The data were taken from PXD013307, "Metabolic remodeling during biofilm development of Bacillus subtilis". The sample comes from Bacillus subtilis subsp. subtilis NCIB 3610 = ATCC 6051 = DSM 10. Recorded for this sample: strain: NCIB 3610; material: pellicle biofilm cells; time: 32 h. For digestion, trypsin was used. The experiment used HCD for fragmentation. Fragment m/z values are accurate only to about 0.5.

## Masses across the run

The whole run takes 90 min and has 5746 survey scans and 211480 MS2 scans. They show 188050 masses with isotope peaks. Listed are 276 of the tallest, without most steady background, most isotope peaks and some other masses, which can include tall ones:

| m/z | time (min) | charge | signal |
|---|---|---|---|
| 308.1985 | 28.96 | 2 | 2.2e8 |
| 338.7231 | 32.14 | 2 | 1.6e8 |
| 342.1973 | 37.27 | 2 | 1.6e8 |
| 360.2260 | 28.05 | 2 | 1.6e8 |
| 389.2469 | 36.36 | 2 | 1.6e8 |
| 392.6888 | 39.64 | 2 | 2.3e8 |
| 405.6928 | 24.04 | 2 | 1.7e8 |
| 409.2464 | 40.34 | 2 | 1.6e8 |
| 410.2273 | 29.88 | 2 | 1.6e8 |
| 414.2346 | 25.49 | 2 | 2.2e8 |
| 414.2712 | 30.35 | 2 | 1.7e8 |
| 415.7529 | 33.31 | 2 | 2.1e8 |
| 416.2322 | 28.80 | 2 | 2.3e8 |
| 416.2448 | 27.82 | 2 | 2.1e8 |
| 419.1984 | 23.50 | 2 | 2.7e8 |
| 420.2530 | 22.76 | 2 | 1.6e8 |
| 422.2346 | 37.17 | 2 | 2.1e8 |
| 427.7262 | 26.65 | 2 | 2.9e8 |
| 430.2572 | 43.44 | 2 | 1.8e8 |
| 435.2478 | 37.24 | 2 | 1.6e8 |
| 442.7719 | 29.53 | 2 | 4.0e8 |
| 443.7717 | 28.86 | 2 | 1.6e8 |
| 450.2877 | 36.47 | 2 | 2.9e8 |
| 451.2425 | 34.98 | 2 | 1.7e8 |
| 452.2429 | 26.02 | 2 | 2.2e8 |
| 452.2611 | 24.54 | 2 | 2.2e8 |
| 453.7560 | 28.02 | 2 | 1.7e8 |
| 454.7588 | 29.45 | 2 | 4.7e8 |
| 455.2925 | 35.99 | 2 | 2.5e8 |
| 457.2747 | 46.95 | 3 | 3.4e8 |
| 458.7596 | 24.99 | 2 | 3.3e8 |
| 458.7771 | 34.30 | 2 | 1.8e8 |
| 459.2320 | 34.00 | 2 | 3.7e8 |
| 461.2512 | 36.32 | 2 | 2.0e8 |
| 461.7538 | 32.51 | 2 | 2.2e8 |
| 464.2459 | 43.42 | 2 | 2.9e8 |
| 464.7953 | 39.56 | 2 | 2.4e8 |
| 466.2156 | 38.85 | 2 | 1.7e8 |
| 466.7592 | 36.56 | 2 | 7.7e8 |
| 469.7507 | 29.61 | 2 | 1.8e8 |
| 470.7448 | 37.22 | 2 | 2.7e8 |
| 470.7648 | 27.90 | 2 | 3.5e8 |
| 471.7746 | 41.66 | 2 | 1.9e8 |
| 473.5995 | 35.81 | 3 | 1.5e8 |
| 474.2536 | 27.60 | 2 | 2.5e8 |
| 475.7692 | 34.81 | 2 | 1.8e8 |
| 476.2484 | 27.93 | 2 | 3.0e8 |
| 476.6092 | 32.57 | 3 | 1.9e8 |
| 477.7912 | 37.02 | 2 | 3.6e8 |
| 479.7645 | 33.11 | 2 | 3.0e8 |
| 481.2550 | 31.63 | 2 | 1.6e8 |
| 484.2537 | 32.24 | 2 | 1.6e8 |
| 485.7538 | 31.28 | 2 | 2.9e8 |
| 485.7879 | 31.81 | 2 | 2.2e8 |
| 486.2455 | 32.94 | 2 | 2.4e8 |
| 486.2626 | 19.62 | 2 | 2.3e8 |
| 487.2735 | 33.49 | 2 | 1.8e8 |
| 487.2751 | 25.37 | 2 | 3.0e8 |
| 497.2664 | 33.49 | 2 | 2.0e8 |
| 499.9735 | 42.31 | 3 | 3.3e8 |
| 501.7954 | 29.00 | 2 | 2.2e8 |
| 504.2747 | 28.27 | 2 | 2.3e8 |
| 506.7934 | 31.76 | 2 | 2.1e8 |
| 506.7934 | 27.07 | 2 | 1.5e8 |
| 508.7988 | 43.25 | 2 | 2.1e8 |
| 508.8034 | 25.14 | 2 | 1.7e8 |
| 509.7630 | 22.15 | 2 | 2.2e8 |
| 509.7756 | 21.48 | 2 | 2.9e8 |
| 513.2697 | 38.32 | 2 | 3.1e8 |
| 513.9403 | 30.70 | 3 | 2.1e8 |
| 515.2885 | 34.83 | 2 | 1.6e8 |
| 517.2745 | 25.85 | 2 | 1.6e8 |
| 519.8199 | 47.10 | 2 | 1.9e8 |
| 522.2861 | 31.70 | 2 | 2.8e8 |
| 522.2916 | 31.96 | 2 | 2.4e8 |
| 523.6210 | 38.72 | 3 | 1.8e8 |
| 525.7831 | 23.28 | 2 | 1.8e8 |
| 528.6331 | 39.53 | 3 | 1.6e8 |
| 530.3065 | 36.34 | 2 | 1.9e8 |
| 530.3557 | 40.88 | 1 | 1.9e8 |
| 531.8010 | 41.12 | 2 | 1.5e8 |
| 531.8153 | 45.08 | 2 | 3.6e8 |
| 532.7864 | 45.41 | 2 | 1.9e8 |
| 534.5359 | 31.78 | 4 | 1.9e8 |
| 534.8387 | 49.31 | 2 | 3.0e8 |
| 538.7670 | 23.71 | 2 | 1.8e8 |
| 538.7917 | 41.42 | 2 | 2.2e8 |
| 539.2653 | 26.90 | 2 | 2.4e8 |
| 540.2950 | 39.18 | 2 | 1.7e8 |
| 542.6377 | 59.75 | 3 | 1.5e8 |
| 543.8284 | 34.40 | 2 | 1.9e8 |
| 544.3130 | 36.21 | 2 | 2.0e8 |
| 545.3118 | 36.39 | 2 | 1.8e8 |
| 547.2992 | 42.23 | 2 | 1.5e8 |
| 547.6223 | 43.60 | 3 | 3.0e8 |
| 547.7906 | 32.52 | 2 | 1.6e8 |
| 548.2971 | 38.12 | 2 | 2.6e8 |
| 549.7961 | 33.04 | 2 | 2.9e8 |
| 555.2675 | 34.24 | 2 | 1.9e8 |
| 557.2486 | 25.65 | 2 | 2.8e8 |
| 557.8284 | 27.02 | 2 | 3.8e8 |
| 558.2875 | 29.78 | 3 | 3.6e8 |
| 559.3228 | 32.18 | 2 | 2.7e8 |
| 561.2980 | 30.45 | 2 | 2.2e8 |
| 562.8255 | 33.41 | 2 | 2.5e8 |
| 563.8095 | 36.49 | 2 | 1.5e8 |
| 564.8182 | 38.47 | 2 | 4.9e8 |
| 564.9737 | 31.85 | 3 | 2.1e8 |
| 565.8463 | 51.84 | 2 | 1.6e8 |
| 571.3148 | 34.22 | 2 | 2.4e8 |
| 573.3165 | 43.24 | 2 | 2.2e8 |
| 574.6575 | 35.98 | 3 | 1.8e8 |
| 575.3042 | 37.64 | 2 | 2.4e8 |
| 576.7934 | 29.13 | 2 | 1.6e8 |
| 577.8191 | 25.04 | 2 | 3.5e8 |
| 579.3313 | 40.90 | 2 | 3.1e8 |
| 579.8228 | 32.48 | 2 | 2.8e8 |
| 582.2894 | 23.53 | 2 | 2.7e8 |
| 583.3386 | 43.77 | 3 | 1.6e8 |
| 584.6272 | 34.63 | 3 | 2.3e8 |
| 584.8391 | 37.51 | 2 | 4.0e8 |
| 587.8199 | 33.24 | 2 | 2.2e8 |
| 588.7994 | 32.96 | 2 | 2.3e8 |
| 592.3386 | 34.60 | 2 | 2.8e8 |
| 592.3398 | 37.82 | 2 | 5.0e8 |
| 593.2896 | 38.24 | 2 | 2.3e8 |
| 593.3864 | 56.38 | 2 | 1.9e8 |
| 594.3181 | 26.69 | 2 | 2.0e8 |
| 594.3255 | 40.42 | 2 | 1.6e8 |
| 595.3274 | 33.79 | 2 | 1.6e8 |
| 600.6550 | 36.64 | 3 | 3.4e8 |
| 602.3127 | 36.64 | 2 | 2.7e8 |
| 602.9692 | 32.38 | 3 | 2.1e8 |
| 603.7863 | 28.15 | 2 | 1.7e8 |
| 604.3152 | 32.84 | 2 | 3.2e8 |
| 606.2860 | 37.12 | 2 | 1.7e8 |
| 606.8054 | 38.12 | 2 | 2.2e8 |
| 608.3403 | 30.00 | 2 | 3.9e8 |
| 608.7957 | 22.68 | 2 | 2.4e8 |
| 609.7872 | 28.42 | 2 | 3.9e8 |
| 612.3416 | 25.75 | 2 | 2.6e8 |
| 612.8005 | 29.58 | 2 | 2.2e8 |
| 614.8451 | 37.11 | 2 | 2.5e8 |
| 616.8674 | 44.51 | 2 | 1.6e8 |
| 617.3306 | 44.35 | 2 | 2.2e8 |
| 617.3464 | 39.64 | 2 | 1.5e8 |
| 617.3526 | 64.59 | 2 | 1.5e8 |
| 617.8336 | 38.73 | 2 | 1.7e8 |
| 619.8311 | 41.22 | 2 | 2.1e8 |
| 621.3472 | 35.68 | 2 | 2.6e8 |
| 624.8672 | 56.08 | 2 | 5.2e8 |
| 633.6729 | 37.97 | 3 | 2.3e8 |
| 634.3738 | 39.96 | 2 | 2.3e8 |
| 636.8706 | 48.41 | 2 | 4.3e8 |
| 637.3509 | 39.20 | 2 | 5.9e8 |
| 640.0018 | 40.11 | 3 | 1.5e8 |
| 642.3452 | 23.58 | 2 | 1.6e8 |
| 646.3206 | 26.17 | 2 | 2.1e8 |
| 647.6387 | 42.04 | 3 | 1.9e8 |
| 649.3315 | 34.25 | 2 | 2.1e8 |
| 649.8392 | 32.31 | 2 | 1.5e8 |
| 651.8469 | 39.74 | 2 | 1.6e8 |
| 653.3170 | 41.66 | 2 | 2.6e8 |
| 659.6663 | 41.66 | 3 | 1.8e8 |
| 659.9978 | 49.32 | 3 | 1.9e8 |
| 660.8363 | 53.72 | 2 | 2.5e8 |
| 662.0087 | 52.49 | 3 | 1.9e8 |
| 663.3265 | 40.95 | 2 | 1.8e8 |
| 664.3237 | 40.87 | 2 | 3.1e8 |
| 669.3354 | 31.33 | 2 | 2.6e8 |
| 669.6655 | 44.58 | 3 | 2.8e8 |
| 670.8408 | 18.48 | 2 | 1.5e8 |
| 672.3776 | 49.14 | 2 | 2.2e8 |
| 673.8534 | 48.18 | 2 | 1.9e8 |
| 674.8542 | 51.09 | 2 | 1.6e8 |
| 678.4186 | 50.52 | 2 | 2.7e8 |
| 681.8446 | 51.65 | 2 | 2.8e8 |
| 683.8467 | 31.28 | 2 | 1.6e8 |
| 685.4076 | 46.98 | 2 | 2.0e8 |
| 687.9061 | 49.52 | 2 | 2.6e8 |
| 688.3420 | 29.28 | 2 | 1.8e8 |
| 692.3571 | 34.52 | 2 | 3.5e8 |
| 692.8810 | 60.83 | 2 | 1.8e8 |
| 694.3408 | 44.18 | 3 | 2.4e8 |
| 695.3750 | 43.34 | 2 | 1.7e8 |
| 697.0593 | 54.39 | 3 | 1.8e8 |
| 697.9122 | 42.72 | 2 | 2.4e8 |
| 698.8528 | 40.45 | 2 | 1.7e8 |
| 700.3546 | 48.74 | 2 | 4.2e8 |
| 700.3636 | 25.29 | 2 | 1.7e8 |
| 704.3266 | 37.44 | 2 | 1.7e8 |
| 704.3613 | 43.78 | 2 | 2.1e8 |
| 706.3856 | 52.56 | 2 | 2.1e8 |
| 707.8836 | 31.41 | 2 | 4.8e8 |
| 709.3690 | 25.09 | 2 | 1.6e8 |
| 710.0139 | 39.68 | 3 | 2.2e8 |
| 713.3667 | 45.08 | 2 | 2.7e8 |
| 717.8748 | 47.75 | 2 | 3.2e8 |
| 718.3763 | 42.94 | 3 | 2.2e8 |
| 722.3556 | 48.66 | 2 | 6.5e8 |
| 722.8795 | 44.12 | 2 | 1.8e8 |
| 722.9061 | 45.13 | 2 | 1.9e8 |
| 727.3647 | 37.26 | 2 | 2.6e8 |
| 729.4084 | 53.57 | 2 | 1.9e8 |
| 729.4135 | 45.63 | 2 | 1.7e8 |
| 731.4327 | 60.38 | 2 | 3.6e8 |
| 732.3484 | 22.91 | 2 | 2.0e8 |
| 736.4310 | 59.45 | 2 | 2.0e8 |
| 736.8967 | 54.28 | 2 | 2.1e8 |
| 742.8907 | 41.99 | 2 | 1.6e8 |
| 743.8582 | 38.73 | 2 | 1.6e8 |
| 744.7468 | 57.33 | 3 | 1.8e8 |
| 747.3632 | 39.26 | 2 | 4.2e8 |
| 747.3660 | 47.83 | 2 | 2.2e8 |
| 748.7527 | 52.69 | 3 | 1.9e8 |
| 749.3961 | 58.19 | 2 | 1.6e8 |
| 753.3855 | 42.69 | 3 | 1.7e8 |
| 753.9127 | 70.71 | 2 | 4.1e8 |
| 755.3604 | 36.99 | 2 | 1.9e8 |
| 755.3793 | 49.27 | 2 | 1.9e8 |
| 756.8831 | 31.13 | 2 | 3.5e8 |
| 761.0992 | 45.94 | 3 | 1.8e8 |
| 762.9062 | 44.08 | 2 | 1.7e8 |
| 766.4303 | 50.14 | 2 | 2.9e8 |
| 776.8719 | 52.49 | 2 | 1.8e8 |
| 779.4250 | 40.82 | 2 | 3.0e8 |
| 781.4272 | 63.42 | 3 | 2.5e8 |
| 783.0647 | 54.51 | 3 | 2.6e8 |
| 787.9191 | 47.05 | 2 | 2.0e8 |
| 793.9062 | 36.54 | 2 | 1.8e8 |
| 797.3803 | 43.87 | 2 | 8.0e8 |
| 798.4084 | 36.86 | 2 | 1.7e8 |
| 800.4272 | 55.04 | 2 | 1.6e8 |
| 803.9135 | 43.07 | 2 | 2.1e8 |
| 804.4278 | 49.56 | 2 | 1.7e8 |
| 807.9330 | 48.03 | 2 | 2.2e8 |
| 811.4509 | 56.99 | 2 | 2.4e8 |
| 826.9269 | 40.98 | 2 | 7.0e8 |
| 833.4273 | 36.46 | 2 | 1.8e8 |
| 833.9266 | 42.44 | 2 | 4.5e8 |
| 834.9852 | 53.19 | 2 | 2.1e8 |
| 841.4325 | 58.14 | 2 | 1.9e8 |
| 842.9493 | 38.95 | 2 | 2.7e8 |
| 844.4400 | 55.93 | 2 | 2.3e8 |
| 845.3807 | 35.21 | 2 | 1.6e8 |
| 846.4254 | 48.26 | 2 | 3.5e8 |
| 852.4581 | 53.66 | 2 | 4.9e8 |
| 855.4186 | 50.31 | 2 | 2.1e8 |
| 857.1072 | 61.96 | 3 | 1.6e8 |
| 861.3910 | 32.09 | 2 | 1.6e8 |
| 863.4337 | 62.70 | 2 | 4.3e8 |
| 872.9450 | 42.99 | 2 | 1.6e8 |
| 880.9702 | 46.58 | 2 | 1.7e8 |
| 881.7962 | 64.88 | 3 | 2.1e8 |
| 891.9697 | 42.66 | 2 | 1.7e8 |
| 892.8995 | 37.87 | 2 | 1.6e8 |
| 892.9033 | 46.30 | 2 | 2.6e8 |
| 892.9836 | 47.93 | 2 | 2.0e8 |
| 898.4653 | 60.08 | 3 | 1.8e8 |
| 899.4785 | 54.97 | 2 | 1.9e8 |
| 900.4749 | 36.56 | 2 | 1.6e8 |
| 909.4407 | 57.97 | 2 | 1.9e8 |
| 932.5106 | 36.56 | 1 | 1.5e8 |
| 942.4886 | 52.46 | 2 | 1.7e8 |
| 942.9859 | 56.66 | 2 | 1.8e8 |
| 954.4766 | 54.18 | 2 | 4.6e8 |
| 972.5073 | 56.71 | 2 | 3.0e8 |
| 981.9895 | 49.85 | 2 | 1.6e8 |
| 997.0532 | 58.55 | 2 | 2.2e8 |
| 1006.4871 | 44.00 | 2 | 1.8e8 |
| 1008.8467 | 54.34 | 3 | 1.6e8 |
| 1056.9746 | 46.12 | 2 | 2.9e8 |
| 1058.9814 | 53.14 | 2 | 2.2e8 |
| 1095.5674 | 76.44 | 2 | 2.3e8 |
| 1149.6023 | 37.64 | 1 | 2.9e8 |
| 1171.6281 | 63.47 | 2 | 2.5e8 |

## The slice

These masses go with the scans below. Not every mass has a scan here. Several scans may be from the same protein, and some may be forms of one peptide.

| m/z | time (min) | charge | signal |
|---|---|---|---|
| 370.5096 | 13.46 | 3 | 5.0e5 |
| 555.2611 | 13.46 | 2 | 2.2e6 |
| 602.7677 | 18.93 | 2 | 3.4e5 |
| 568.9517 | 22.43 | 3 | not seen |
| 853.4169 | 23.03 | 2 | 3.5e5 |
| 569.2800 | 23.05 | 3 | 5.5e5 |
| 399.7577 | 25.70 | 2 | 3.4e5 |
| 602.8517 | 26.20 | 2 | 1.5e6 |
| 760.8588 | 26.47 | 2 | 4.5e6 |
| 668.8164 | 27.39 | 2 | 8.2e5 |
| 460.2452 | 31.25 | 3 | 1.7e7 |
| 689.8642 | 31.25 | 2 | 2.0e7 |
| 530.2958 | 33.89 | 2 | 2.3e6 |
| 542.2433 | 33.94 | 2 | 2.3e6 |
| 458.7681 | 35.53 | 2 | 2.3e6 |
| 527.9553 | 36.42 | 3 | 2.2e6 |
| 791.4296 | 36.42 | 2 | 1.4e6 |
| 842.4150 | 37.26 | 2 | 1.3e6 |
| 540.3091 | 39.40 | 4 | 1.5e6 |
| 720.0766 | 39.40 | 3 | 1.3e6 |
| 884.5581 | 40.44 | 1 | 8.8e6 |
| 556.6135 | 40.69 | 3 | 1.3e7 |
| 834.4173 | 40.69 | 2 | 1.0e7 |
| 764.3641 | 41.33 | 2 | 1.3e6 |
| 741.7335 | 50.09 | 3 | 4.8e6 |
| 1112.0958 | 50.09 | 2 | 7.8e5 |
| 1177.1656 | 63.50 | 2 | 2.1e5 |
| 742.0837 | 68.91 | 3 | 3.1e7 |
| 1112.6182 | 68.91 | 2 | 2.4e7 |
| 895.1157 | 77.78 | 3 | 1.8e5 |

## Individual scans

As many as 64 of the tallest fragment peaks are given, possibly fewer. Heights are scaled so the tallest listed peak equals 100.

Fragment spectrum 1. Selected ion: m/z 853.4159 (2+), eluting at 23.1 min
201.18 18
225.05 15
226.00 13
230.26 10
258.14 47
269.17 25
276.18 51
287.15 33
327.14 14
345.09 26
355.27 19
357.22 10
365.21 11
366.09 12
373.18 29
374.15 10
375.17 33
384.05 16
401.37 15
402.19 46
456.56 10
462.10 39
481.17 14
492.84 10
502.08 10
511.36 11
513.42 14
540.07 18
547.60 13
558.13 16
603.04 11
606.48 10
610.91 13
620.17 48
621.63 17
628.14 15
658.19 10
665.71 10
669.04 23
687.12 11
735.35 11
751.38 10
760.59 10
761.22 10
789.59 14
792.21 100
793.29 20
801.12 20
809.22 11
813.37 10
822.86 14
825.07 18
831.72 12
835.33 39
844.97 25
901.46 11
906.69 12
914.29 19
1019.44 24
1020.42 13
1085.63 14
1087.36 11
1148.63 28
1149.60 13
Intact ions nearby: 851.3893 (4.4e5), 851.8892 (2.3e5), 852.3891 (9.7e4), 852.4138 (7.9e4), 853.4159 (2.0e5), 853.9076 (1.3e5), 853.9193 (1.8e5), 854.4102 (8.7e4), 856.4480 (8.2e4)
Assigned peaks:
y2: 276.18
y3: 375.17
y4: 462.10
y6: 620.17
y7: 735.35
y8: 792.21
y10: 1019.44
y11: 1148.63
y16++: 825.07
b3: 287.15
b4: 402.19
b6: 558.13
b7: 687.12
b8: 801.12
b9: 914.29
y2-H2O: 258.14
y3-H2O: 357.22
b3-H2O: 269.17
b4-H2O: 384.05
y8 M+1: 793.29
y10 M+1: 1020.42
y11 M+1: 1149.60
Possible identities:
#1 GKTDGVENIGDGTSVEK - 99%
Source protein: Iron(3+)-hydroxamate-binding protein FhuD (fhuD, P37580) (or a close relative)

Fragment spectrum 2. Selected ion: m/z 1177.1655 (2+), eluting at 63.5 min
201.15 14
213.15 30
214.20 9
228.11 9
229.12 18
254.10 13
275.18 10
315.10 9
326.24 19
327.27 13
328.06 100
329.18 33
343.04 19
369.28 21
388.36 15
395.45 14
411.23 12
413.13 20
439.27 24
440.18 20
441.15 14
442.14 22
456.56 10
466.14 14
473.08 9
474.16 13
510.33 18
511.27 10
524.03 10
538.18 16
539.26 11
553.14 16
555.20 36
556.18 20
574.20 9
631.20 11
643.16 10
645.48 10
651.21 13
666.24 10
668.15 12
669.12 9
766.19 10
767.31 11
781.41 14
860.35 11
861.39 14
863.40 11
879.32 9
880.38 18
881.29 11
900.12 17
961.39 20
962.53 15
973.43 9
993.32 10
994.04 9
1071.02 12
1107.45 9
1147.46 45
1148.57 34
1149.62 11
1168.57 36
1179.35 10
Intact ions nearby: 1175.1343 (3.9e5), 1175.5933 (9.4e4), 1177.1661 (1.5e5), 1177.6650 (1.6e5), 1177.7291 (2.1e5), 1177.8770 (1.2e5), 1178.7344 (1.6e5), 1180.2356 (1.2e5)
Assigned peaks:
y2: 275.18
y6: 631.20
y8: 860.35
y9: 961.39
y10: 1147.46
b2: 213.15
b3: 328.06
b4: 441.15
b5: 555.20
b7: 767.31
b8: 880.38
b9: 993.32
b5-NH3: 538.18
b8-NH3: 863.40
a4: 413.13
y5 or y10++: 574.20
precursor-NH3++: 1168.57
b8 M+1: 881.29
y9 M+1: 962.53
y10 M+1: 1148.57
Possible identities:
#1 VIDLNPDLIIVWTTQGADIKK as its M+1 isotope - 90%
#2 VIDLNPDLIIVWTTQ(deam)GADIKK - 5%
Either deamidation, or the instrument picked a heavier isotope.
Source protein: Iron(3+)-hydroxamate-binding protein FhuD (fhuD, P37580)

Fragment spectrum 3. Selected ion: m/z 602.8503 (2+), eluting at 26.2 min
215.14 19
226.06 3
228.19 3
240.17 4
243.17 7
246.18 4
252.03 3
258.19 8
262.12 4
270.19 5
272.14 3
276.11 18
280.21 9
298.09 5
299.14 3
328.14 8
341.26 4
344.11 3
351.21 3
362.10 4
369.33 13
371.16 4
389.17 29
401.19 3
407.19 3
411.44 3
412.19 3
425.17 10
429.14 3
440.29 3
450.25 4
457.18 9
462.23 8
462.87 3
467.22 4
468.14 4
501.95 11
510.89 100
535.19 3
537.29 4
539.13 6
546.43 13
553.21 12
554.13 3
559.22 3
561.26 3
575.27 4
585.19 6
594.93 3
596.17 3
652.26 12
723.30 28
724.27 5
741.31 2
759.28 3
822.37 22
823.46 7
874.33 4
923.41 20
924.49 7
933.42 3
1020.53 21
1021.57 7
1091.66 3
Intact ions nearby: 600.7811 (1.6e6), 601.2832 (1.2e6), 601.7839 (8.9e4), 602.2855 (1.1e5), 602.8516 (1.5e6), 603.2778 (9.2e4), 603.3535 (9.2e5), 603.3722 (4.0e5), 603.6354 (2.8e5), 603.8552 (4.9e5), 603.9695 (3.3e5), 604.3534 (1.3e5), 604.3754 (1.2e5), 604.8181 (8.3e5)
Assigned peaks:
y2: 262.12
y3: 425.17
y5: 652.26
y6: 723.30
y6++: 362.10
y7: 822.37
y8: 923.41
y8++: 462.23
y9: 1020.53
y9++: 510.89
y10: 1091.66
y10++: 546.43
y3-H2O: 407.19
y4 or b6: 553.21
y6 M+1: 724.27
y7 M+1: 823.46
y8 M+1: 924.49
y9 M+1: 1021.57
Possible identities:
#1 IAPTVAVKYDK - 99%
Source protein: Iron(3+)-hydroxamate-binding protein FhuD (fhuD, P37580)

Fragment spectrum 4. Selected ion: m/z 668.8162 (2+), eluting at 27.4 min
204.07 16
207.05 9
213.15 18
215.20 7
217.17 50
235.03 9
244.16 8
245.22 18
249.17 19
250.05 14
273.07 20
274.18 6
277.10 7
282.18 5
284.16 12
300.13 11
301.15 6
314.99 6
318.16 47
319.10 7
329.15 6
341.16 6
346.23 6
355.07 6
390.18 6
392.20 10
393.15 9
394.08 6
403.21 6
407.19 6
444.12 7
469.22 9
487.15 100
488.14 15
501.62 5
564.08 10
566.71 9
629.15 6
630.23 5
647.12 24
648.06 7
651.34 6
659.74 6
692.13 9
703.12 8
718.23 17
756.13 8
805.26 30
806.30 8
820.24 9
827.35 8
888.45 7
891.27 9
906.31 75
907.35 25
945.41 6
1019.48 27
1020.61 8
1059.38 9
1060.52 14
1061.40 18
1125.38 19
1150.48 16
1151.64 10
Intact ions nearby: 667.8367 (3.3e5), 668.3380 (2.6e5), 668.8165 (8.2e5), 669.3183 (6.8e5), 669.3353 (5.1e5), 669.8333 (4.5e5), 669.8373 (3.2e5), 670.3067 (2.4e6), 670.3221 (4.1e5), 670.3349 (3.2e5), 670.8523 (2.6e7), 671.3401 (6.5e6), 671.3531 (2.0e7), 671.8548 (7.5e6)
Assigned peaks:
y2: 204.07
y4: 390.18
y5: 487.15
y6: 647.12
y7: 718.23
y8: 805.26
y9: 906.31
y10: 1019.48
y11: 1150.48
b3: 318.16
y5-H2O: 469.22
y6-H2O: 629.15
y9-H2O: 888.45
y11-H2O++: 566.71
b3-H2O: 300.13
precursor-H2O++: 659.74
y5 M+1: 488.14
y6 M+1: 648.06
y8 M+1: 806.30
y9 M+1: 907.35
y10 M+1: 1020.61
y11 M+1: 1151.64
Possible identities:
#1 SVMITSAC(cam)PGEGK - 99%
Source protein: Tyrosine-protein kinase YwqD (ywqD, P96716)

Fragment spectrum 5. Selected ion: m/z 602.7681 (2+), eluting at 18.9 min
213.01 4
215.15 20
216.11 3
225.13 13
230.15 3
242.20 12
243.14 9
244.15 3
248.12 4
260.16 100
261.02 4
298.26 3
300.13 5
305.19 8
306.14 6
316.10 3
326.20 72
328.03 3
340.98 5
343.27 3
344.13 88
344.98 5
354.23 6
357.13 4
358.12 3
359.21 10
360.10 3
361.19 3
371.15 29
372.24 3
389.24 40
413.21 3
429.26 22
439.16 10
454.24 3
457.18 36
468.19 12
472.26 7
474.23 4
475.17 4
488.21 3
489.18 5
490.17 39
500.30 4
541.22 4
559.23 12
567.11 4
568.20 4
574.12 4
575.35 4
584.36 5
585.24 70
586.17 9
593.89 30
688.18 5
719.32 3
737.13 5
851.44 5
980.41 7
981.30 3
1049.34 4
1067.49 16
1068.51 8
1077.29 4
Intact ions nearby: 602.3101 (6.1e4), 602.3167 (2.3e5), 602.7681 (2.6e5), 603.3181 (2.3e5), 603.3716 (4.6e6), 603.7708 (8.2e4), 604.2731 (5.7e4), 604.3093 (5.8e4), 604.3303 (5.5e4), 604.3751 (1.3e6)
Assigned peaks:
y2: 248.12
y3: 305.19
y4: 468.19
y7: 851.44
y8: 980.41
y9: 1067.49
b2: 225.13
b3: 354.23
y2-H2O: 230.15
b6-H2O: 719.32
a3: 326.20
a4: 489.18
precursor-H2O++: 593.89
y8 M+1: 981.30
y9 M+1: 1068.51
Possible identities:
#1 HSEYGYYGTK - 99%
Source protein: Tyrosine-protein kinase YwqD (ywqD, P96716)

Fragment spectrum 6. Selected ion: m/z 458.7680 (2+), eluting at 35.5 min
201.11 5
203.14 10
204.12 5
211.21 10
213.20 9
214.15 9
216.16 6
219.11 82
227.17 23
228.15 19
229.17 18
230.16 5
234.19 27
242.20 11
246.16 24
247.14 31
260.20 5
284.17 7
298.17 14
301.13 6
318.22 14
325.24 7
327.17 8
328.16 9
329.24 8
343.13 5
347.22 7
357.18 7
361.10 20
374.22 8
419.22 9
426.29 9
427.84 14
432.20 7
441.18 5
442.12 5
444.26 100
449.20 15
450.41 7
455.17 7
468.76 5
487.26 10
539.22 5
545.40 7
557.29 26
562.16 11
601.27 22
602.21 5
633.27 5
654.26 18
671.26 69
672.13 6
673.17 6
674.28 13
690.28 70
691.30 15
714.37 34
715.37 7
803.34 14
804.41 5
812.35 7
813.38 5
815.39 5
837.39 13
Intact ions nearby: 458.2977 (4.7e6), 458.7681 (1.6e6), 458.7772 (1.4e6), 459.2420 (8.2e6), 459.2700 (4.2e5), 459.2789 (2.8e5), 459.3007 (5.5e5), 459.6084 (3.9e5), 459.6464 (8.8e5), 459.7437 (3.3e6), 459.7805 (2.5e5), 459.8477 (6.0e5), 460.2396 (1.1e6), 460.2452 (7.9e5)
Assigned peaks:
y3: 318.22
y4: 449.20
y5: 562.16
y6: 633.27
y7: 690.28
y8: 803.34
b2: 227.17
b3: 284.17
y3-NH3: 301.13
y4-NH3: 432.20
y7 M+1: 691.30
y8 M+1: 804.41
Possible identities:
#1 LLGAIMNGK - 99%
Source protein: Tyrosine-protein kinase YwqD (ywqD, P96716)

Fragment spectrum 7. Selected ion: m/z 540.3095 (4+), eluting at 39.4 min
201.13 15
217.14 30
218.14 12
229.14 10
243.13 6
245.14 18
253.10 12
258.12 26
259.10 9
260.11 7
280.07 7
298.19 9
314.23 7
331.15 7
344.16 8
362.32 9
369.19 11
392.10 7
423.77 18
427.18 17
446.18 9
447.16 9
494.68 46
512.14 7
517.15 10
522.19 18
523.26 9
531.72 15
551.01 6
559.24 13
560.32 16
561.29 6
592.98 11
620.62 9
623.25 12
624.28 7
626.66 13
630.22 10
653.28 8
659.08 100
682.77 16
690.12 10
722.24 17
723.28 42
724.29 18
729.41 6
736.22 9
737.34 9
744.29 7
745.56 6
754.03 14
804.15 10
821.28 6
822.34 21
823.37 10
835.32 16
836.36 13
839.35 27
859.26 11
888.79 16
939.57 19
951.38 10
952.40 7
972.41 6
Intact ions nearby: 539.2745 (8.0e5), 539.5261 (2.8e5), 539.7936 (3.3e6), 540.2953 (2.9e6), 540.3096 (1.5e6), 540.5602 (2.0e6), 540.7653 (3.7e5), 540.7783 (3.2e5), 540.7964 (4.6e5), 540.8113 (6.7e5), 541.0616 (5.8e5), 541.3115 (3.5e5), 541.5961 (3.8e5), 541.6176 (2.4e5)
Assigned peaks:
y4: 517.15
y5: 630.22
y6: 744.29
y7: 859.26
y8: 972.41
y9++: 551.01
y11++: 690.12
y12++: 754.03
y14++: 839.35
y15++: 888.79
y15+++: 592.98
y16+++: 626.66
y17+++: 659.08
y2-NH3: 243.13
Possible identities:
#1 IAPTVAVKYDKLDNIEQLK - 99%
Source protein: Iron(3+)-hydroxamate-binding protein FhuD (fhuD, P37580)

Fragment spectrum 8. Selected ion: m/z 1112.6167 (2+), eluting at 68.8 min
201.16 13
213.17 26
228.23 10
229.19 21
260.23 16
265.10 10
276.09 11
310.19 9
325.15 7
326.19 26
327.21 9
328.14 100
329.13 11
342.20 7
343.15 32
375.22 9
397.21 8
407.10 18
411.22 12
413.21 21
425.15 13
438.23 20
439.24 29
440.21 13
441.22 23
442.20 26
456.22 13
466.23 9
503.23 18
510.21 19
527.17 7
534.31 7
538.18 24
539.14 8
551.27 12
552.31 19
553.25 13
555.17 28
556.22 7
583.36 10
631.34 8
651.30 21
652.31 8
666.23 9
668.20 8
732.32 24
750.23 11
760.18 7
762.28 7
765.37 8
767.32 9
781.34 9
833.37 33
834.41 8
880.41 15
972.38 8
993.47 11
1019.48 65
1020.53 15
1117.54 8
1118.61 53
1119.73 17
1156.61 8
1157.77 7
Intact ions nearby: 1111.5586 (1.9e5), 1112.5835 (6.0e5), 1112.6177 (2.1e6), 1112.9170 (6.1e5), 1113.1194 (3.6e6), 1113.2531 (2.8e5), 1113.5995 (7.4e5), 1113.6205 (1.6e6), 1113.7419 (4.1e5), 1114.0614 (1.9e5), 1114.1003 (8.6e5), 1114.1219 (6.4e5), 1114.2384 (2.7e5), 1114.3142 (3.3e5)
Assigned peaks:
y2: 260.23
y3: 375.22
y5: 503.23
y6: 631.34
y7: 732.32
y8: 833.37
y9: 1019.48
y10: 1118.61
b2: 213.17
b3: 328.14
b4: 441.22
b5: 555.17
b6: 652.31
b7: 767.32
b8: 880.41
b9: 993.47
b3-H2O: 310.19
b5-NH3: 538.18
b7-NH3: 750.23
a4: 413.21
a5: 527.17
b5-NH3 M+1: 539.14
b5 M+1: 556.22
y8 M+1: 834.41
y9 M+1: 1020.53
y10 M+1: 1119.73
Possible identities:
#1 VIDLNPDLIIVWTTQGADIK - 99%
Source protein: Iron(3+)-hydroxamate-binding protein FhuD (fhuD, P37580)

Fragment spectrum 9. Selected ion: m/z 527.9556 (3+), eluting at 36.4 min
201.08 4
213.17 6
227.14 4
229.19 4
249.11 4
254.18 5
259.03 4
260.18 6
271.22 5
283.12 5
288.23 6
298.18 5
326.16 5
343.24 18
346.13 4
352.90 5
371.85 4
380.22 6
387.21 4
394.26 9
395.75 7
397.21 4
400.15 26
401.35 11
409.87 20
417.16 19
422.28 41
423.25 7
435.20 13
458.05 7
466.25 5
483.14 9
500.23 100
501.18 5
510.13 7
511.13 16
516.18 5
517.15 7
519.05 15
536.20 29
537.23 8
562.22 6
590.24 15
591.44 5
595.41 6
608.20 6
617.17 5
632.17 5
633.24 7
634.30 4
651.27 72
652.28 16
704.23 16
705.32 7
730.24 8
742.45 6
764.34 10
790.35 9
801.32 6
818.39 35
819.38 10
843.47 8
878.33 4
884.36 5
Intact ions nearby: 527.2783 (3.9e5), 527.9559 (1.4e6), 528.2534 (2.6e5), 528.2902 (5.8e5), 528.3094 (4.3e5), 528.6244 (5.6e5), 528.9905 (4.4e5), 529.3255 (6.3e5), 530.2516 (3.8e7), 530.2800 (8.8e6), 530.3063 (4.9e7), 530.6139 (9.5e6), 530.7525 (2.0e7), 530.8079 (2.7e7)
Assigned peaks:
y2: 288.23
y3: 435.20
y4: 536.20
y5: 651.27
y6: 764.34
y7: 878.33
b2: 254.18
b4: 422.28
b6: 590.24
b8: 818.39
b8++: 409.87
b9++: 466.25
y3-H2O: 417.16
y5-H2O: 633.24
b7 or b13++: 704.23
b4 M+1: 423.25
y4 M+1: 537.23
b6 M+1: 591.44
y5 M+1: 652.28
b8 M+1: 819.38
Possible identities:
#1 RPPAPANNIDTFIR - 99%
Source protein: Uncharacterized protein YuzC (yuzC, O32089)

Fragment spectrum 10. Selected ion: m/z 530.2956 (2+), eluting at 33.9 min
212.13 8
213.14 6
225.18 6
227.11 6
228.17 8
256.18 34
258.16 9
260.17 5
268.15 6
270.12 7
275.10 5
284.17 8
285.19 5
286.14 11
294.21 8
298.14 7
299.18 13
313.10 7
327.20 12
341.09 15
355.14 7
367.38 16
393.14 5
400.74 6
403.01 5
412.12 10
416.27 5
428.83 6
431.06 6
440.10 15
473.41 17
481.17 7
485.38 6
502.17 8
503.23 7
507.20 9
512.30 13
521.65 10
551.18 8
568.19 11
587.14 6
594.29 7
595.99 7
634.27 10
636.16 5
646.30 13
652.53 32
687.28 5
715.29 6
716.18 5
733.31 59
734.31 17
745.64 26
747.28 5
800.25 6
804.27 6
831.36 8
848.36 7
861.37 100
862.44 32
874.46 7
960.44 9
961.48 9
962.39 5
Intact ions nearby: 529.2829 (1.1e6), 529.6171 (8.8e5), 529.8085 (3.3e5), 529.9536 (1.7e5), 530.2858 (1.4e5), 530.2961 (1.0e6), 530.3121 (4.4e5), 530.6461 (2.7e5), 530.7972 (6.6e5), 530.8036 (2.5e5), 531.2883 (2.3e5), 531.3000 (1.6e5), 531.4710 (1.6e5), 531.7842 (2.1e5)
Assigned peaks:
y2: 294.21
y3: 393.14
y4: 507.20
y6: 733.31
y6++: 367.38
y7: 804.27
y8: 861.37
y9: 960.44
b3: 256.18
b4: 327.20
y6-H2O: 715.29
a3: 228.17
a4: 299.18
y6 M+1: 734.31
y8 M+1: 862.44
Possible identities:
#1 VVGAPENVFK - 99%
Source protein: Iron(3+)-hydroxamate-binding protein FhuD (fhuD, P37580)

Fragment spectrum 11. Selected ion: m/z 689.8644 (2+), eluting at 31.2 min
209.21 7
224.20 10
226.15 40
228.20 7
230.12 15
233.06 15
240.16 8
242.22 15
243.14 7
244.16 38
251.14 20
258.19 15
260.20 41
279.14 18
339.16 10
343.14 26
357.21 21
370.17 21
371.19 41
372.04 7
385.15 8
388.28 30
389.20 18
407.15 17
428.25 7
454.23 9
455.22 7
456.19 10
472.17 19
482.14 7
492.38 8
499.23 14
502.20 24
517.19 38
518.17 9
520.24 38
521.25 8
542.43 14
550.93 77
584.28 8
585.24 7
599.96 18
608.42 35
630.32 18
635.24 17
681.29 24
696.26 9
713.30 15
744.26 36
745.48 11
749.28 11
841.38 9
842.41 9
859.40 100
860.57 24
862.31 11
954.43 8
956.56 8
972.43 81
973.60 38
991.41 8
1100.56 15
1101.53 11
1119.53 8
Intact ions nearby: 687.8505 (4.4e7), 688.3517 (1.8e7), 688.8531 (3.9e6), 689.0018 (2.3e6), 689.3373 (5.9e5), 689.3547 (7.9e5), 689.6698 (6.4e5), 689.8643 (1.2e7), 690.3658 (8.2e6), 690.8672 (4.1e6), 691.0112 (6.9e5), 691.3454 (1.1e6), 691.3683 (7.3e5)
Relative to scan 7, this peptide measures about 779.49 Da lighter. Shared peaks include scan 7's y4, y5, y6, y7, y8 and y9++.
Assigned peaks:
y2: 260.20
y3: 388.28
y4: 517.19
y5: 630.32
y6: 744.26
y7: 859.40
y8: 972.43
y9: 1100.56
y9++: 550.93
y10++: 608.42
b2: 279.14
b3: 407.15
b4: 520.24
b5: 635.24
b6: 749.28
b7: 862.31
b8: 991.41
b9: 1119.53
y2-H2O: 242.22
y3-H2O: 370.17
y3-NH3: 371.19
y4-H2O: 499.23
y7-H2O: 841.38
y8-H2O: 954.43
b4-H2O: 502.20
a2: 251.14
a4: 492.38
y3-NH3 M+1: 372.04
y4 M+1: 518.17
b4 M+1: 521.25
y7 M+1: 860.57
y8 M+1: 973.60
Possible identities:
#1 YDKLDNIEQLK - 99%
Source protein: Iron(3+)-hydroxamate-binding protein FhuD (fhuD, P37580)

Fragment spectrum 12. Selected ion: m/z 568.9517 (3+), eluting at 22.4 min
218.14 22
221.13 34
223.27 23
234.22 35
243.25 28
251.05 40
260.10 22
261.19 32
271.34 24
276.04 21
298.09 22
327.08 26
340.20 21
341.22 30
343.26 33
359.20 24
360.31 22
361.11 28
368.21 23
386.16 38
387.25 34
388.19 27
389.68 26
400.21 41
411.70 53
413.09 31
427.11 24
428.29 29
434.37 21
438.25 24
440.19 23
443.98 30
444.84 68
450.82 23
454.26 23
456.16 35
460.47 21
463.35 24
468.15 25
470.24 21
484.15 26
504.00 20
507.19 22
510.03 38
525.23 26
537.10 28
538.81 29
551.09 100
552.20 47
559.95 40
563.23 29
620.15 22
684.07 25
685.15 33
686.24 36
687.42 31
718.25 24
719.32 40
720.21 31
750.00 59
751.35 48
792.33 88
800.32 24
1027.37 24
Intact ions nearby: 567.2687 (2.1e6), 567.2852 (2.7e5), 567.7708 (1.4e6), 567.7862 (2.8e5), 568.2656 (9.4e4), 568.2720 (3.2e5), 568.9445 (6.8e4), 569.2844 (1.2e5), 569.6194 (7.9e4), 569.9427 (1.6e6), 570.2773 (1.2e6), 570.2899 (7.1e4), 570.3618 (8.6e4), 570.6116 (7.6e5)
Assigned peaks:
y2: 276.04
y6: 620.15
y7++: 368.21
y8: 792.33
y10++: 510.03
b7: 686.24
b8: 800.32
y7-NH3: 718.25
b5-H2O: 440.19
Possible identities:
#1 GKTNGVENIGDGTSVEK - 90%
Source protein: Iron(3+)-hydroxamate-binding protein FhuD (fhuD, P37580)

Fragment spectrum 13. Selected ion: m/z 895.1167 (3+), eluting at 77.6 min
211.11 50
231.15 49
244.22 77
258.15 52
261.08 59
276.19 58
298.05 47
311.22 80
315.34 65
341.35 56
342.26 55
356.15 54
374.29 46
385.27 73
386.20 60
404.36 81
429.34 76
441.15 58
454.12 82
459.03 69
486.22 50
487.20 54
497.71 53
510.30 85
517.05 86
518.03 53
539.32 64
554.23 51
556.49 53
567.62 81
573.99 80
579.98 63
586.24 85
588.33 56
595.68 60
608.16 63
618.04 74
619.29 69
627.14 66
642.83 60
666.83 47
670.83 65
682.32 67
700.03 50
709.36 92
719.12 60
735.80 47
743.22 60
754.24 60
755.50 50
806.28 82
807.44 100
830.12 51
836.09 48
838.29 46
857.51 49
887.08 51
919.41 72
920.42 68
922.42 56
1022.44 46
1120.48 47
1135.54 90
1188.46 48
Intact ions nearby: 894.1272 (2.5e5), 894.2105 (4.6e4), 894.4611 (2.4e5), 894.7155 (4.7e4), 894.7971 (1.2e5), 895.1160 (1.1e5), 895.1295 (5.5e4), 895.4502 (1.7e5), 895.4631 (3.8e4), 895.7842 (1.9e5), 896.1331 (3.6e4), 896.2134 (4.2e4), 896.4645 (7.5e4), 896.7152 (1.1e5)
Assigned peaks: none
Possible identities: no confident match

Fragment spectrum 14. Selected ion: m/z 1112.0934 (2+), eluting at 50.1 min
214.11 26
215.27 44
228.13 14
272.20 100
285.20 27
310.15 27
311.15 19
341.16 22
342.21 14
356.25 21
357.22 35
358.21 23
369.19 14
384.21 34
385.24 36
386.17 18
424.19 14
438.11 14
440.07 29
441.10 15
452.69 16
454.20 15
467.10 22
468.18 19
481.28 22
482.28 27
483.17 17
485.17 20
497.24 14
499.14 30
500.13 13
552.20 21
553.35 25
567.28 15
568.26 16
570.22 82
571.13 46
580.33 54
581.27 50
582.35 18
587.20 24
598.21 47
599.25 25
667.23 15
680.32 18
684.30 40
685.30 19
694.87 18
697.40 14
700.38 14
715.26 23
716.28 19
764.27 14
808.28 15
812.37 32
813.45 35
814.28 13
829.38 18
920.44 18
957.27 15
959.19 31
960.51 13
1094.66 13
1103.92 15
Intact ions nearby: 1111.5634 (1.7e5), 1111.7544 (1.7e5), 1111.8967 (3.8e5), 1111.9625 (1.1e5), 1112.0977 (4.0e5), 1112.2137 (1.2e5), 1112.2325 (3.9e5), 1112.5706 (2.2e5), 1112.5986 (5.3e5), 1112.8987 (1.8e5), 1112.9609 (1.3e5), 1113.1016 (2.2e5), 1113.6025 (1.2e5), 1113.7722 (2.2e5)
Assigned peaks:
y2: 310.15
y4: 570.22
y5: 684.30
y6: 812.37
y7: 959.19
y14++: 813.45
b2: 215.27
b3: 272.20
b4: 385.24
b5: 499.14
b6: 598.21
b7: 697.40
y4-H2O: 552.20
y5-NH3: 667.23
b5-H2O: 481.28
b5-NH3: 482.28
b6-H2O: 580.33
b7-NH3: 680.32
b9-NH3: 808.28
a4: 357.22
b5 M+1: 500.13
b6 M+1: 599.25
y5 M+1: 685.30
Possible identities:
#1 TLGINVVGAPENVFKNPYYK - 99%
Source protein: Iron(3+)-hydroxamate-binding protein FhuD (fhuD, P37580)

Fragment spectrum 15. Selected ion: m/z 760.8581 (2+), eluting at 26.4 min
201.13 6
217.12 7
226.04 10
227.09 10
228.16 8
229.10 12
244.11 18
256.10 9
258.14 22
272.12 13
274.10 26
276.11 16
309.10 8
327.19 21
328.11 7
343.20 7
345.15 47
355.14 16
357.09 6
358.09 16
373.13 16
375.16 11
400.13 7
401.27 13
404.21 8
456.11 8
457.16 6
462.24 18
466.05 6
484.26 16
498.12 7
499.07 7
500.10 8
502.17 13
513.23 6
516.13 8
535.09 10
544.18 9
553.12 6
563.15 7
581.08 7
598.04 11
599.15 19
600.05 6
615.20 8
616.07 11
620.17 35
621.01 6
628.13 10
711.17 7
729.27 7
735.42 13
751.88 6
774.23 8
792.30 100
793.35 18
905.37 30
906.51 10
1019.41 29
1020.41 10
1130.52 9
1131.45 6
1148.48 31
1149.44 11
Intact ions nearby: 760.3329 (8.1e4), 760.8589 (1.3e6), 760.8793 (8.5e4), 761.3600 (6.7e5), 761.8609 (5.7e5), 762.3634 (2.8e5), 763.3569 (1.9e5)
Against scan 1, the neutral mass is about 185.12 Da lighter. The peaks in common include that scan's y2, y3, y4, y6, y7, y8, y10 and y11. Shifted by that mass: that scan's b4 to 217.12 (b2 here), b6 to 373.13 (b4 here), b7 to 502.17 (b5 here), b8 to 616.07 (b6 here), b9 to 729.27 (b7 here).
Assigned peaks:
y2: 276.11
y3: 375.16
y4: 462.24
y5: 563.15
y6: 620.17
y7: 735.42
y8: 792.30
y9: 905.37
y10: 1019.41
y11: 1148.48
b2: 217.12
b3: 274.10
b4: 373.13
b5: 502.17
b6: 616.07
b7: 729.27
y2-H2O: 258.14
y3-H2O: 357.09
y3-NH3: 358.09
y11-H2O: 1130.52
b3-H2O: 256.10
b4-H2O: 355.14
b5-H2O: 484.26
b6-NH3: 599.15
b7-H2O: 711.17
a4: 345.15
precursor-H2O++: 751.88
b6-NH3 M+1: 600.05
y6 M+1: 621.01
y8 M+1: 793.35
y9 M+1: 906.51
y10 M+1: 1020.41
y11 M+1: 1149.44
Possible identities:
#1 TDGVENIGDGTSVEK - 99%
Source protein: Iron(3+)-hydroxamate-binding protein FhuD (fhuD, P37580) (or a close relative)

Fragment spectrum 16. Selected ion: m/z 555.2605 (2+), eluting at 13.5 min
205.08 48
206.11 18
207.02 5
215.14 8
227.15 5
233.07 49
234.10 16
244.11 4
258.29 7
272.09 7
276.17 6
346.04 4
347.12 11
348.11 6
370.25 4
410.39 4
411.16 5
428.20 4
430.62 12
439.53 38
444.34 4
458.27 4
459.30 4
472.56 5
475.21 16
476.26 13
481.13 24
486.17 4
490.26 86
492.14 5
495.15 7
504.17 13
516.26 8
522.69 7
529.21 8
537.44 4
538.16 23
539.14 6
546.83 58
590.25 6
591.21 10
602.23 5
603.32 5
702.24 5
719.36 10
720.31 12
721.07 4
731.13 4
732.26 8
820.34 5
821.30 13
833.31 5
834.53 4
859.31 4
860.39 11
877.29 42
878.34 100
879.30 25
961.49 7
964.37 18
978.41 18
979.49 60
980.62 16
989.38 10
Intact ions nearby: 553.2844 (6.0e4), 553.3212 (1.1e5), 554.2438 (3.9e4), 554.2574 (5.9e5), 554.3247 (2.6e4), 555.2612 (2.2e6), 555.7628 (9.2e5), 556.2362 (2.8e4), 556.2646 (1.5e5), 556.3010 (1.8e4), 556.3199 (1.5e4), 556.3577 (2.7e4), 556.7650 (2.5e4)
Assigned peaks:
y2: 276.17
y3: 347.12
y4: 475.21
y5: 590.25
y6: 719.36
y7: 820.34
y8: 877.29
y8++: 439.53
y9: 978.41
b2: 233.07
y4-NH3: 458.27
y6-NH3: 702.24
y8-H2O: 859.31
y8-NH3: 860.39
b2-H2O: 215.14
b3-H2O: 272.09
a2: 205.08
a5: 492.14
Possible identities:
#1 MTGTEDKAEK - 99%
Source protein: Iron(3+)-hydroxamate-binding protein FhuD (fhuD, P37580)

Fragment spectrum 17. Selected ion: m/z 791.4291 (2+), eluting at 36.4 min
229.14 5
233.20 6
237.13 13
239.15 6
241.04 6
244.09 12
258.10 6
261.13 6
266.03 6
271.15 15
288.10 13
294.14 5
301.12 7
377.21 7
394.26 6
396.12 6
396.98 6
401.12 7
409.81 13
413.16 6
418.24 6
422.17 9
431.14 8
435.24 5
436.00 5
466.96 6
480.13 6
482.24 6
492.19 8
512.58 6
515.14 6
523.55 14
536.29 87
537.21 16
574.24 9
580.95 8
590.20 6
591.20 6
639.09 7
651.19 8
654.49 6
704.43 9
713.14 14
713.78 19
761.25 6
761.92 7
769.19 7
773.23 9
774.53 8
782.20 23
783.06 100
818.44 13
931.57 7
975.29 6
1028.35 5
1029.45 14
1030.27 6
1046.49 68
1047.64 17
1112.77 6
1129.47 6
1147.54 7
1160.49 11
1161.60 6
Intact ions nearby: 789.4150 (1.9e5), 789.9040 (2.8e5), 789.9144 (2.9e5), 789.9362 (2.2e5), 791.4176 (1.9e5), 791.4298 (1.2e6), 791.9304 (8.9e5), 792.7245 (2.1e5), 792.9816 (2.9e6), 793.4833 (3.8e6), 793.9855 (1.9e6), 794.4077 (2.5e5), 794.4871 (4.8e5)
Same neutral mass as scan 9, at another charge and at about the same time. The peaks in common include that scan's b4, b6, b8, b8++, y2, y3, y4 and y5.
Assigned peaks:
y2: 288.10
y3: 435.24
y4: 536.29
y5: 651.19
y10: 1160.49
y10++: 580.95
y13++: 713.78
b4: 422.17
b6: 590.20
b7: 704.43
b8: 818.44
b8++: 409.81
b9: 931.57
b10: 1046.49
b11: 1147.54
b11++: 574.24
y2-NH3: 271.15
y3-NH3: 418.24
b2-NH3: 237.13
b10-H2O: 1028.35
b10-NH3: 1029.45
b11-H2O: 1129.47
a4: 394.26
precursor-H2O++: 782.20
y4 M+1: 537.21
b10-NH3 M+1: 1030.27
b10 M+1: 1047.64
y10 M+1: 1161.60
Possible identities:
#1 RPPAPANNIDTFIR - 99%
Source protein: Uncharacterized protein YuzC (yuzC, O32089)

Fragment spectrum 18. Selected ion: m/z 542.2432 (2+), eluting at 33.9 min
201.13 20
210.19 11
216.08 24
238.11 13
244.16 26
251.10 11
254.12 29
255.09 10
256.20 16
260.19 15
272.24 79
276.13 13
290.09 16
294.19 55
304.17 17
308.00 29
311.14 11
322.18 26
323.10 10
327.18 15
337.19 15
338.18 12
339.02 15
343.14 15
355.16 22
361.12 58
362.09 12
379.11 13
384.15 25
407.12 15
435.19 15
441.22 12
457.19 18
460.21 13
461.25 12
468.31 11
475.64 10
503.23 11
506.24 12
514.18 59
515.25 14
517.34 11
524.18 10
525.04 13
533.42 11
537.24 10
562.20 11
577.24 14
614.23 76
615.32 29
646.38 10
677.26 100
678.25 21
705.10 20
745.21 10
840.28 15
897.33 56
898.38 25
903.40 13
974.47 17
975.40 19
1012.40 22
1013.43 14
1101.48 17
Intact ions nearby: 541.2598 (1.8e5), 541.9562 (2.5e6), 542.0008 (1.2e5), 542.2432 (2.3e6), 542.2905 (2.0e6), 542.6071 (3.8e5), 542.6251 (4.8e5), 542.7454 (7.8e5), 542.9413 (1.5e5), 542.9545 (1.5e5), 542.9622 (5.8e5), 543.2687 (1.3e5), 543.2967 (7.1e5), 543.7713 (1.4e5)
Assigned peaks:
y2: 294.19
y3: 457.19
y4: 514.18
y5: 677.26
y6: 840.28
y7: 897.33
y8: 1012.40
b3: 244.16
b4: 407.12
y2-H2O: 276.13
a3: 216.08
precursor-H2O++: 533.42
y4 M+1: 515.25
y5 M+1: 678.25
y7 M+1: 898.38
y8 M+1: 1013.43
Possible identities:
#1 ADGYYGYFK - 99%
Source protein: Iron(3+)-hydroxamate-binding protein FhuD (fhuD, P37580)

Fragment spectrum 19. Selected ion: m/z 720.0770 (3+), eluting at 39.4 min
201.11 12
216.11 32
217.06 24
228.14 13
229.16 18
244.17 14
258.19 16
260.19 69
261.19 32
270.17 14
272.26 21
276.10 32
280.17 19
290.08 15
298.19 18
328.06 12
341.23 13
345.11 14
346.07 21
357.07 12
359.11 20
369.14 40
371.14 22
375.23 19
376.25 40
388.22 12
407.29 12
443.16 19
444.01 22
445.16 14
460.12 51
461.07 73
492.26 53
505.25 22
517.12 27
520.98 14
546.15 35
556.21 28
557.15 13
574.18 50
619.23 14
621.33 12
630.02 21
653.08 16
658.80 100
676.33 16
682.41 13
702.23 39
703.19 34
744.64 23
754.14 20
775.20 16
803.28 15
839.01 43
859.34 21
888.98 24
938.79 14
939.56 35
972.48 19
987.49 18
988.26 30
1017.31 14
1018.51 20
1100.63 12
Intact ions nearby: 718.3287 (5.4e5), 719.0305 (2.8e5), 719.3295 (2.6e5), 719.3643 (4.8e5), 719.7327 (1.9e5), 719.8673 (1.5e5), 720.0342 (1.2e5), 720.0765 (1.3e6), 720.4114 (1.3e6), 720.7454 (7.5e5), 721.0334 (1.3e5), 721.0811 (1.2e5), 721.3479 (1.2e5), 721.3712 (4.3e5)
Same neutral mass as scan 7, at another charge and at about the same time. Shared peaks include scan 7's y4, y7, y8, y12++, y14++, y15++ and y17+++.
Assigned peaks:
y2: 260.19
y3: 388.22
y4: 517.12
y7: 859.34
y8: 972.48
y9: 1100.63
y12++: 754.14
y14++: 839.01
y15++: 888.98
y17++: 987.49
y17+++: 658.80
y3-NH3: 371.14
b10-H2O++: 520.98
Possible identities:
#1 IAPTVAVKYDKLDNIEQLK - 99%
Source protein: Iron(3+)-hydroxamate-binding protein FhuD (fhuD, P37580)

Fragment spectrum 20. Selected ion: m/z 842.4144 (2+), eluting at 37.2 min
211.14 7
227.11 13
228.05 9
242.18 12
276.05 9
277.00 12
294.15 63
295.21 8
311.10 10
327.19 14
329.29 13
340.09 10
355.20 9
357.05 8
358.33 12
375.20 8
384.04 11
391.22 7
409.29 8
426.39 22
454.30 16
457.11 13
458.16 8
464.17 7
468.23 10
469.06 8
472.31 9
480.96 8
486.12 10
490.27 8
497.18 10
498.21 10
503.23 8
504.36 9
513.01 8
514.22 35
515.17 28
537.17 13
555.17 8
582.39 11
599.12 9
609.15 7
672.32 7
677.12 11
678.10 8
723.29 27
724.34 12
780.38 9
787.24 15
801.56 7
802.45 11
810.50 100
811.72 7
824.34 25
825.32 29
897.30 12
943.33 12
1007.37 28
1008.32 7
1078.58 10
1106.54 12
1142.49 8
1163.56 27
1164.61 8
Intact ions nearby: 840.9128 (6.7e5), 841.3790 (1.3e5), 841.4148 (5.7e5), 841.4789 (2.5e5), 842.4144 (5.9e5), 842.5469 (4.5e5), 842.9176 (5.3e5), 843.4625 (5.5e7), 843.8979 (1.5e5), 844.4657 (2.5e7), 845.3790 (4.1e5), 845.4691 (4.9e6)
Relative to scan 18, this peptide measures about 600.34 Da heavier. Shared peaks include that scan's y2, y3, y4, y5 and y7. Moved by the same mass: that scan's b4 to 1007.37 (b9 here).
Assigned peaks:
y2: 294.15
y3: 457.11
y4: 514.22
y5: 677.12
y7: 897.30
b3: 355.20
b4: 454.30
b6: 672.32
b7: 787.24
b9: 1007.37
b9++: 504.36
y2-H2O: 276.05
y2-NH3: 277.00
y4-NH3: 497.18
a3: 327.19
b9 M+1: 1008.32
Possible identities:
#1 RVVVM(ox)ADGYYGYFK - 99%
Source protein: Iron(3+)-hydroxamate-binding protein FhuD (fhuD, P37580)

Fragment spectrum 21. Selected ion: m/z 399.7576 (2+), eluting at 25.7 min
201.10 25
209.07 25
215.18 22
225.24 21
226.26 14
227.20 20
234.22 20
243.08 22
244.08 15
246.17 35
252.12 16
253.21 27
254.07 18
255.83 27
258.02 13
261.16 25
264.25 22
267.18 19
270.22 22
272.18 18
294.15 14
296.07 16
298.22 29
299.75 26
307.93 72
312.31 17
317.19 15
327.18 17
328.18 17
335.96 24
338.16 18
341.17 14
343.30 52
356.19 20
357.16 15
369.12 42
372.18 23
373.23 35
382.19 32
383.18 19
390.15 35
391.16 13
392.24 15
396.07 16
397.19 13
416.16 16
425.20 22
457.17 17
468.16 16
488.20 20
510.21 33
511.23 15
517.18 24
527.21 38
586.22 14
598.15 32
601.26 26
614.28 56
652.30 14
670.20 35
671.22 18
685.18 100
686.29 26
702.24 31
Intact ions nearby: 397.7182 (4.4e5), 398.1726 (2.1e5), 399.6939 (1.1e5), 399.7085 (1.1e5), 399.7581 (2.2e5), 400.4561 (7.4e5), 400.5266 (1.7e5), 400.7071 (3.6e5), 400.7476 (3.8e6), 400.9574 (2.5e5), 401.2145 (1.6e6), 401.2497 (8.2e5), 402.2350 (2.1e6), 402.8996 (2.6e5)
Against scan 3, the neutral mass is about 406.19 Da lighter. Shifted by that mass: scan 3's y5 to 246.17 (y2 here), y6 to 317.19 (y3 here), y7 to 416.16 (y4 here), y8 to 517.18 (y5 here), y9 to 614.28 (y6 here).
Assigned peaks:
y2: 246.17
y3: 317.19
y4: 416.16
y5: 517.18
y6: 614.28
y6++: 307.93
y7: 685.18
y7++: 343.30
b7: 652.30
y7 M+1: 686.29
Possible identities:
#1 IAPTVAVK - 99%
Source protein: Iron(3+)-hydroxamate-binding protein FhuD (fhuD, P37580)

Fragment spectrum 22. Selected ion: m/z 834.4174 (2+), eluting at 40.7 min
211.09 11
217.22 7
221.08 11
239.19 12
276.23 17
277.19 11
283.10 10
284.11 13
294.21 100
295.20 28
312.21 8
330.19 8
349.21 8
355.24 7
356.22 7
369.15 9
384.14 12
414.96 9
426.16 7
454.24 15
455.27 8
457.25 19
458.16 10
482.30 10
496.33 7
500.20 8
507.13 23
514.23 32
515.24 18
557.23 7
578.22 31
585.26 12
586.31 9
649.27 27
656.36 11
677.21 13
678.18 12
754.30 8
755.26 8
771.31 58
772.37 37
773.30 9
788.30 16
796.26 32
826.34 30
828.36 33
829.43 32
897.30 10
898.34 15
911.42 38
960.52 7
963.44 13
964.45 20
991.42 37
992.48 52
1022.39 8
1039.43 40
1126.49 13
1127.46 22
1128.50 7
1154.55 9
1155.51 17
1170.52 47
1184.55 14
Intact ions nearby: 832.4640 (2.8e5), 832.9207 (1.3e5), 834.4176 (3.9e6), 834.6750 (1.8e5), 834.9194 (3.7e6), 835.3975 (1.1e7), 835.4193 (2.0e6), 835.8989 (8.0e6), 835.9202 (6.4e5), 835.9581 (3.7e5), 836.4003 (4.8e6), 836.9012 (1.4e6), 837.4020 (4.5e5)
Compared with scan 20, this peptide measures about 15.99 Da lighter. The peaks in common include scan 20's b3, b4, y2, y3, y4, y5 and y7. Shifted by that mass: that scan's b6 to 656.36, b7 to 771.31, b9 to 991.42.
Assigned peaks:
y2: 294.21
y3: 457.25
y4: 514.23
y5: 677.21
y7: 897.30
b3: 355.24
b4: 454.24
b5: 585.26
b6: 656.36
b7: 771.31
b8: 828.36
b9: 991.42
b10: 1154.55
b10++: 578.22
b2-NH3: 239.19
b7-NH3: 754.30
a4: 426.16
a5: 557.23
a9: 963.44
a10: 1126.49
b7 M+1: 772.37
Possible identities:
#1 RVVVMADGYYGYFK - 99%
Source protein: Iron(3+)-hydroxamate-binding protein FhuD (fhuD, P37580)

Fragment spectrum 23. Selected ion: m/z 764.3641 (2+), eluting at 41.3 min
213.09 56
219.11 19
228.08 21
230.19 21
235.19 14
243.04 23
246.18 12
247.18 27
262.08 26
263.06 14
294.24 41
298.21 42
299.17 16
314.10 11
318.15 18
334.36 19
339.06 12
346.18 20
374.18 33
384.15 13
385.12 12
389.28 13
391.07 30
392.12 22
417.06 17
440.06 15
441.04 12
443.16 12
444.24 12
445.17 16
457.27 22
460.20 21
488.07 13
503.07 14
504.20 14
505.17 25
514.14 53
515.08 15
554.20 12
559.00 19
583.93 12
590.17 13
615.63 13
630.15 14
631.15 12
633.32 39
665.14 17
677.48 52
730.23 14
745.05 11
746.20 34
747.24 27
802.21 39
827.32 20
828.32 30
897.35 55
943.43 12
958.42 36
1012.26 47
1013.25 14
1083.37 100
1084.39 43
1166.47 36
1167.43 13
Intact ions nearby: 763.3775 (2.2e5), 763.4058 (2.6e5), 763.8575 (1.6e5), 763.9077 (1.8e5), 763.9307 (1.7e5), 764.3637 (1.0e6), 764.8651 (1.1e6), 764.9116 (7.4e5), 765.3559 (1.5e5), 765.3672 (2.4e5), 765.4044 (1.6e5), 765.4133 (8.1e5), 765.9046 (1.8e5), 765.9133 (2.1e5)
Against scan 20, this peptide measures about 156.10 Da lighter. Shared peaks include scan 20's y2, y3, y4, y5 and y7. Moved by the same mass: scan 20's b4 to 298.21 (b3 here).
Assigned peaks:
y2: 294.24
y3: 457.27
y4: 514.14
y5: 677.48
y7: 897.35
y8: 1012.26
y9: 1083.37
b3: 298.21
b4: 445.17
y4 M+1: 515.08
y8 M+1: 1013.25
y9 M+1: 1084.39
Possible identities:
#1 VVVM(ox)ADGYYGYFK - 99%
Source protein: Iron(3+)-hydroxamate-binding protein FhuD (fhuD, P37580)

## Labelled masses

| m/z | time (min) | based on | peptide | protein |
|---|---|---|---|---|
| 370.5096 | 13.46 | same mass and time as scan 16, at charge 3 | MTGTEDKAEK | fhuD |
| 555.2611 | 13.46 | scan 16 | MTGTEDKAEK | fhuD |
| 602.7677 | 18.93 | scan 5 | HSEYGYYGTK | ywqD |
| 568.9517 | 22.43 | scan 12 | GKTNGVENIGDGTSVEK | fhuD |
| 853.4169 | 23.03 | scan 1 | GKTDGVENIGDGTSVEK | fhuD (or a close relative) |
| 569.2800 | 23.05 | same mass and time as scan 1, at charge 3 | GKTDGVENIGDGTSVEK | fhuD (or a close relative) |
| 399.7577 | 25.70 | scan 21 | IAPTVAVK | fhuD |
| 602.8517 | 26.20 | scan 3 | IAPTVAVKYDK | fhuD |
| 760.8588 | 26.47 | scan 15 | TDGVENIGDGTSVEK | fhuD (or a close relative) |
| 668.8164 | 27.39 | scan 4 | SVMITSAC(cam)PGEGK | ywqD |
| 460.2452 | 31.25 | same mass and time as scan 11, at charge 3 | YDKLDNIEQLK | fhuD |
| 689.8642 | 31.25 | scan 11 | YDKLDNIEQLK | fhuD |
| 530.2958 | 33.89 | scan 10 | VVGAPENVFK | fhuD |
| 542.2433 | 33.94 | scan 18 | ADGYYGYFK | fhuD |
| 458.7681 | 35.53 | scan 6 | LLGAIMNGK | ywqD |
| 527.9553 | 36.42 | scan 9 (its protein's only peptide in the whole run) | RPPAPANNIDTFIR | yuzC (rests on one peptide) |
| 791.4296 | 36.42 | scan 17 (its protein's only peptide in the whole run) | RPPAPANNIDTFIR | yuzC (rests on one peptide) |
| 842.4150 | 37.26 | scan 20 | RVVVM(ox)ADGYYGYFK | fhuD |
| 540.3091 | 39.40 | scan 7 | IAPTVAVKYDKLDNIEQLK | fhuD |
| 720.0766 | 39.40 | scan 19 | IAPTVAVKYDKLDNIEQLK | fhuD |
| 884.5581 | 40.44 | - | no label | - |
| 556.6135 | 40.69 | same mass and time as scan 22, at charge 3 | RVVVMADGYYGYFK | fhuD |
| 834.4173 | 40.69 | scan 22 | RVVVMADGYYGYFK | fhuD |
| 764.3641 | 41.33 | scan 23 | VVVM(ox)ADGYYGYFK | fhuD |
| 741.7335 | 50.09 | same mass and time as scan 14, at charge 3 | TLGINVVGAPENVFKNPYYK | fhuD |
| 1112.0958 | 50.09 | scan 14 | TLGINVVGAPENVFKNPYYK | fhuD |
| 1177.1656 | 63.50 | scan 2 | VIDLNPDLIIVWTTQGADIKK as its M+1 isotope | fhuD |
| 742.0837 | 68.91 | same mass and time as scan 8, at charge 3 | VIDLNPDLIIVWTTQGADIK | fhuD |
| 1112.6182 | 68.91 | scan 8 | VIDLNPDLIIVWTTQGADIK | fhuD |
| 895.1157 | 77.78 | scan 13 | no label | - |

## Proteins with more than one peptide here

- Scans 1, 2, 3, 7, 8, 10, 11, 12, 14, 15, 16, 18, 19, 20, 21, 22 and 23: 15 peptides of Iron(3+)-hydroxamate-binding protein FhuD (fhuD, P37580). These scans cover residues 60-131, 135-153 and 158-167 of its 315 residues. 2 of the peptides could also come from a close relative.
- Scans 4, 5 and 6: 3 peptides of Tyrosine-protein kinase YwqD (ywqD, P96716). These scans cover residues 47-59, 209-217 and 222-231 of its 237 residues.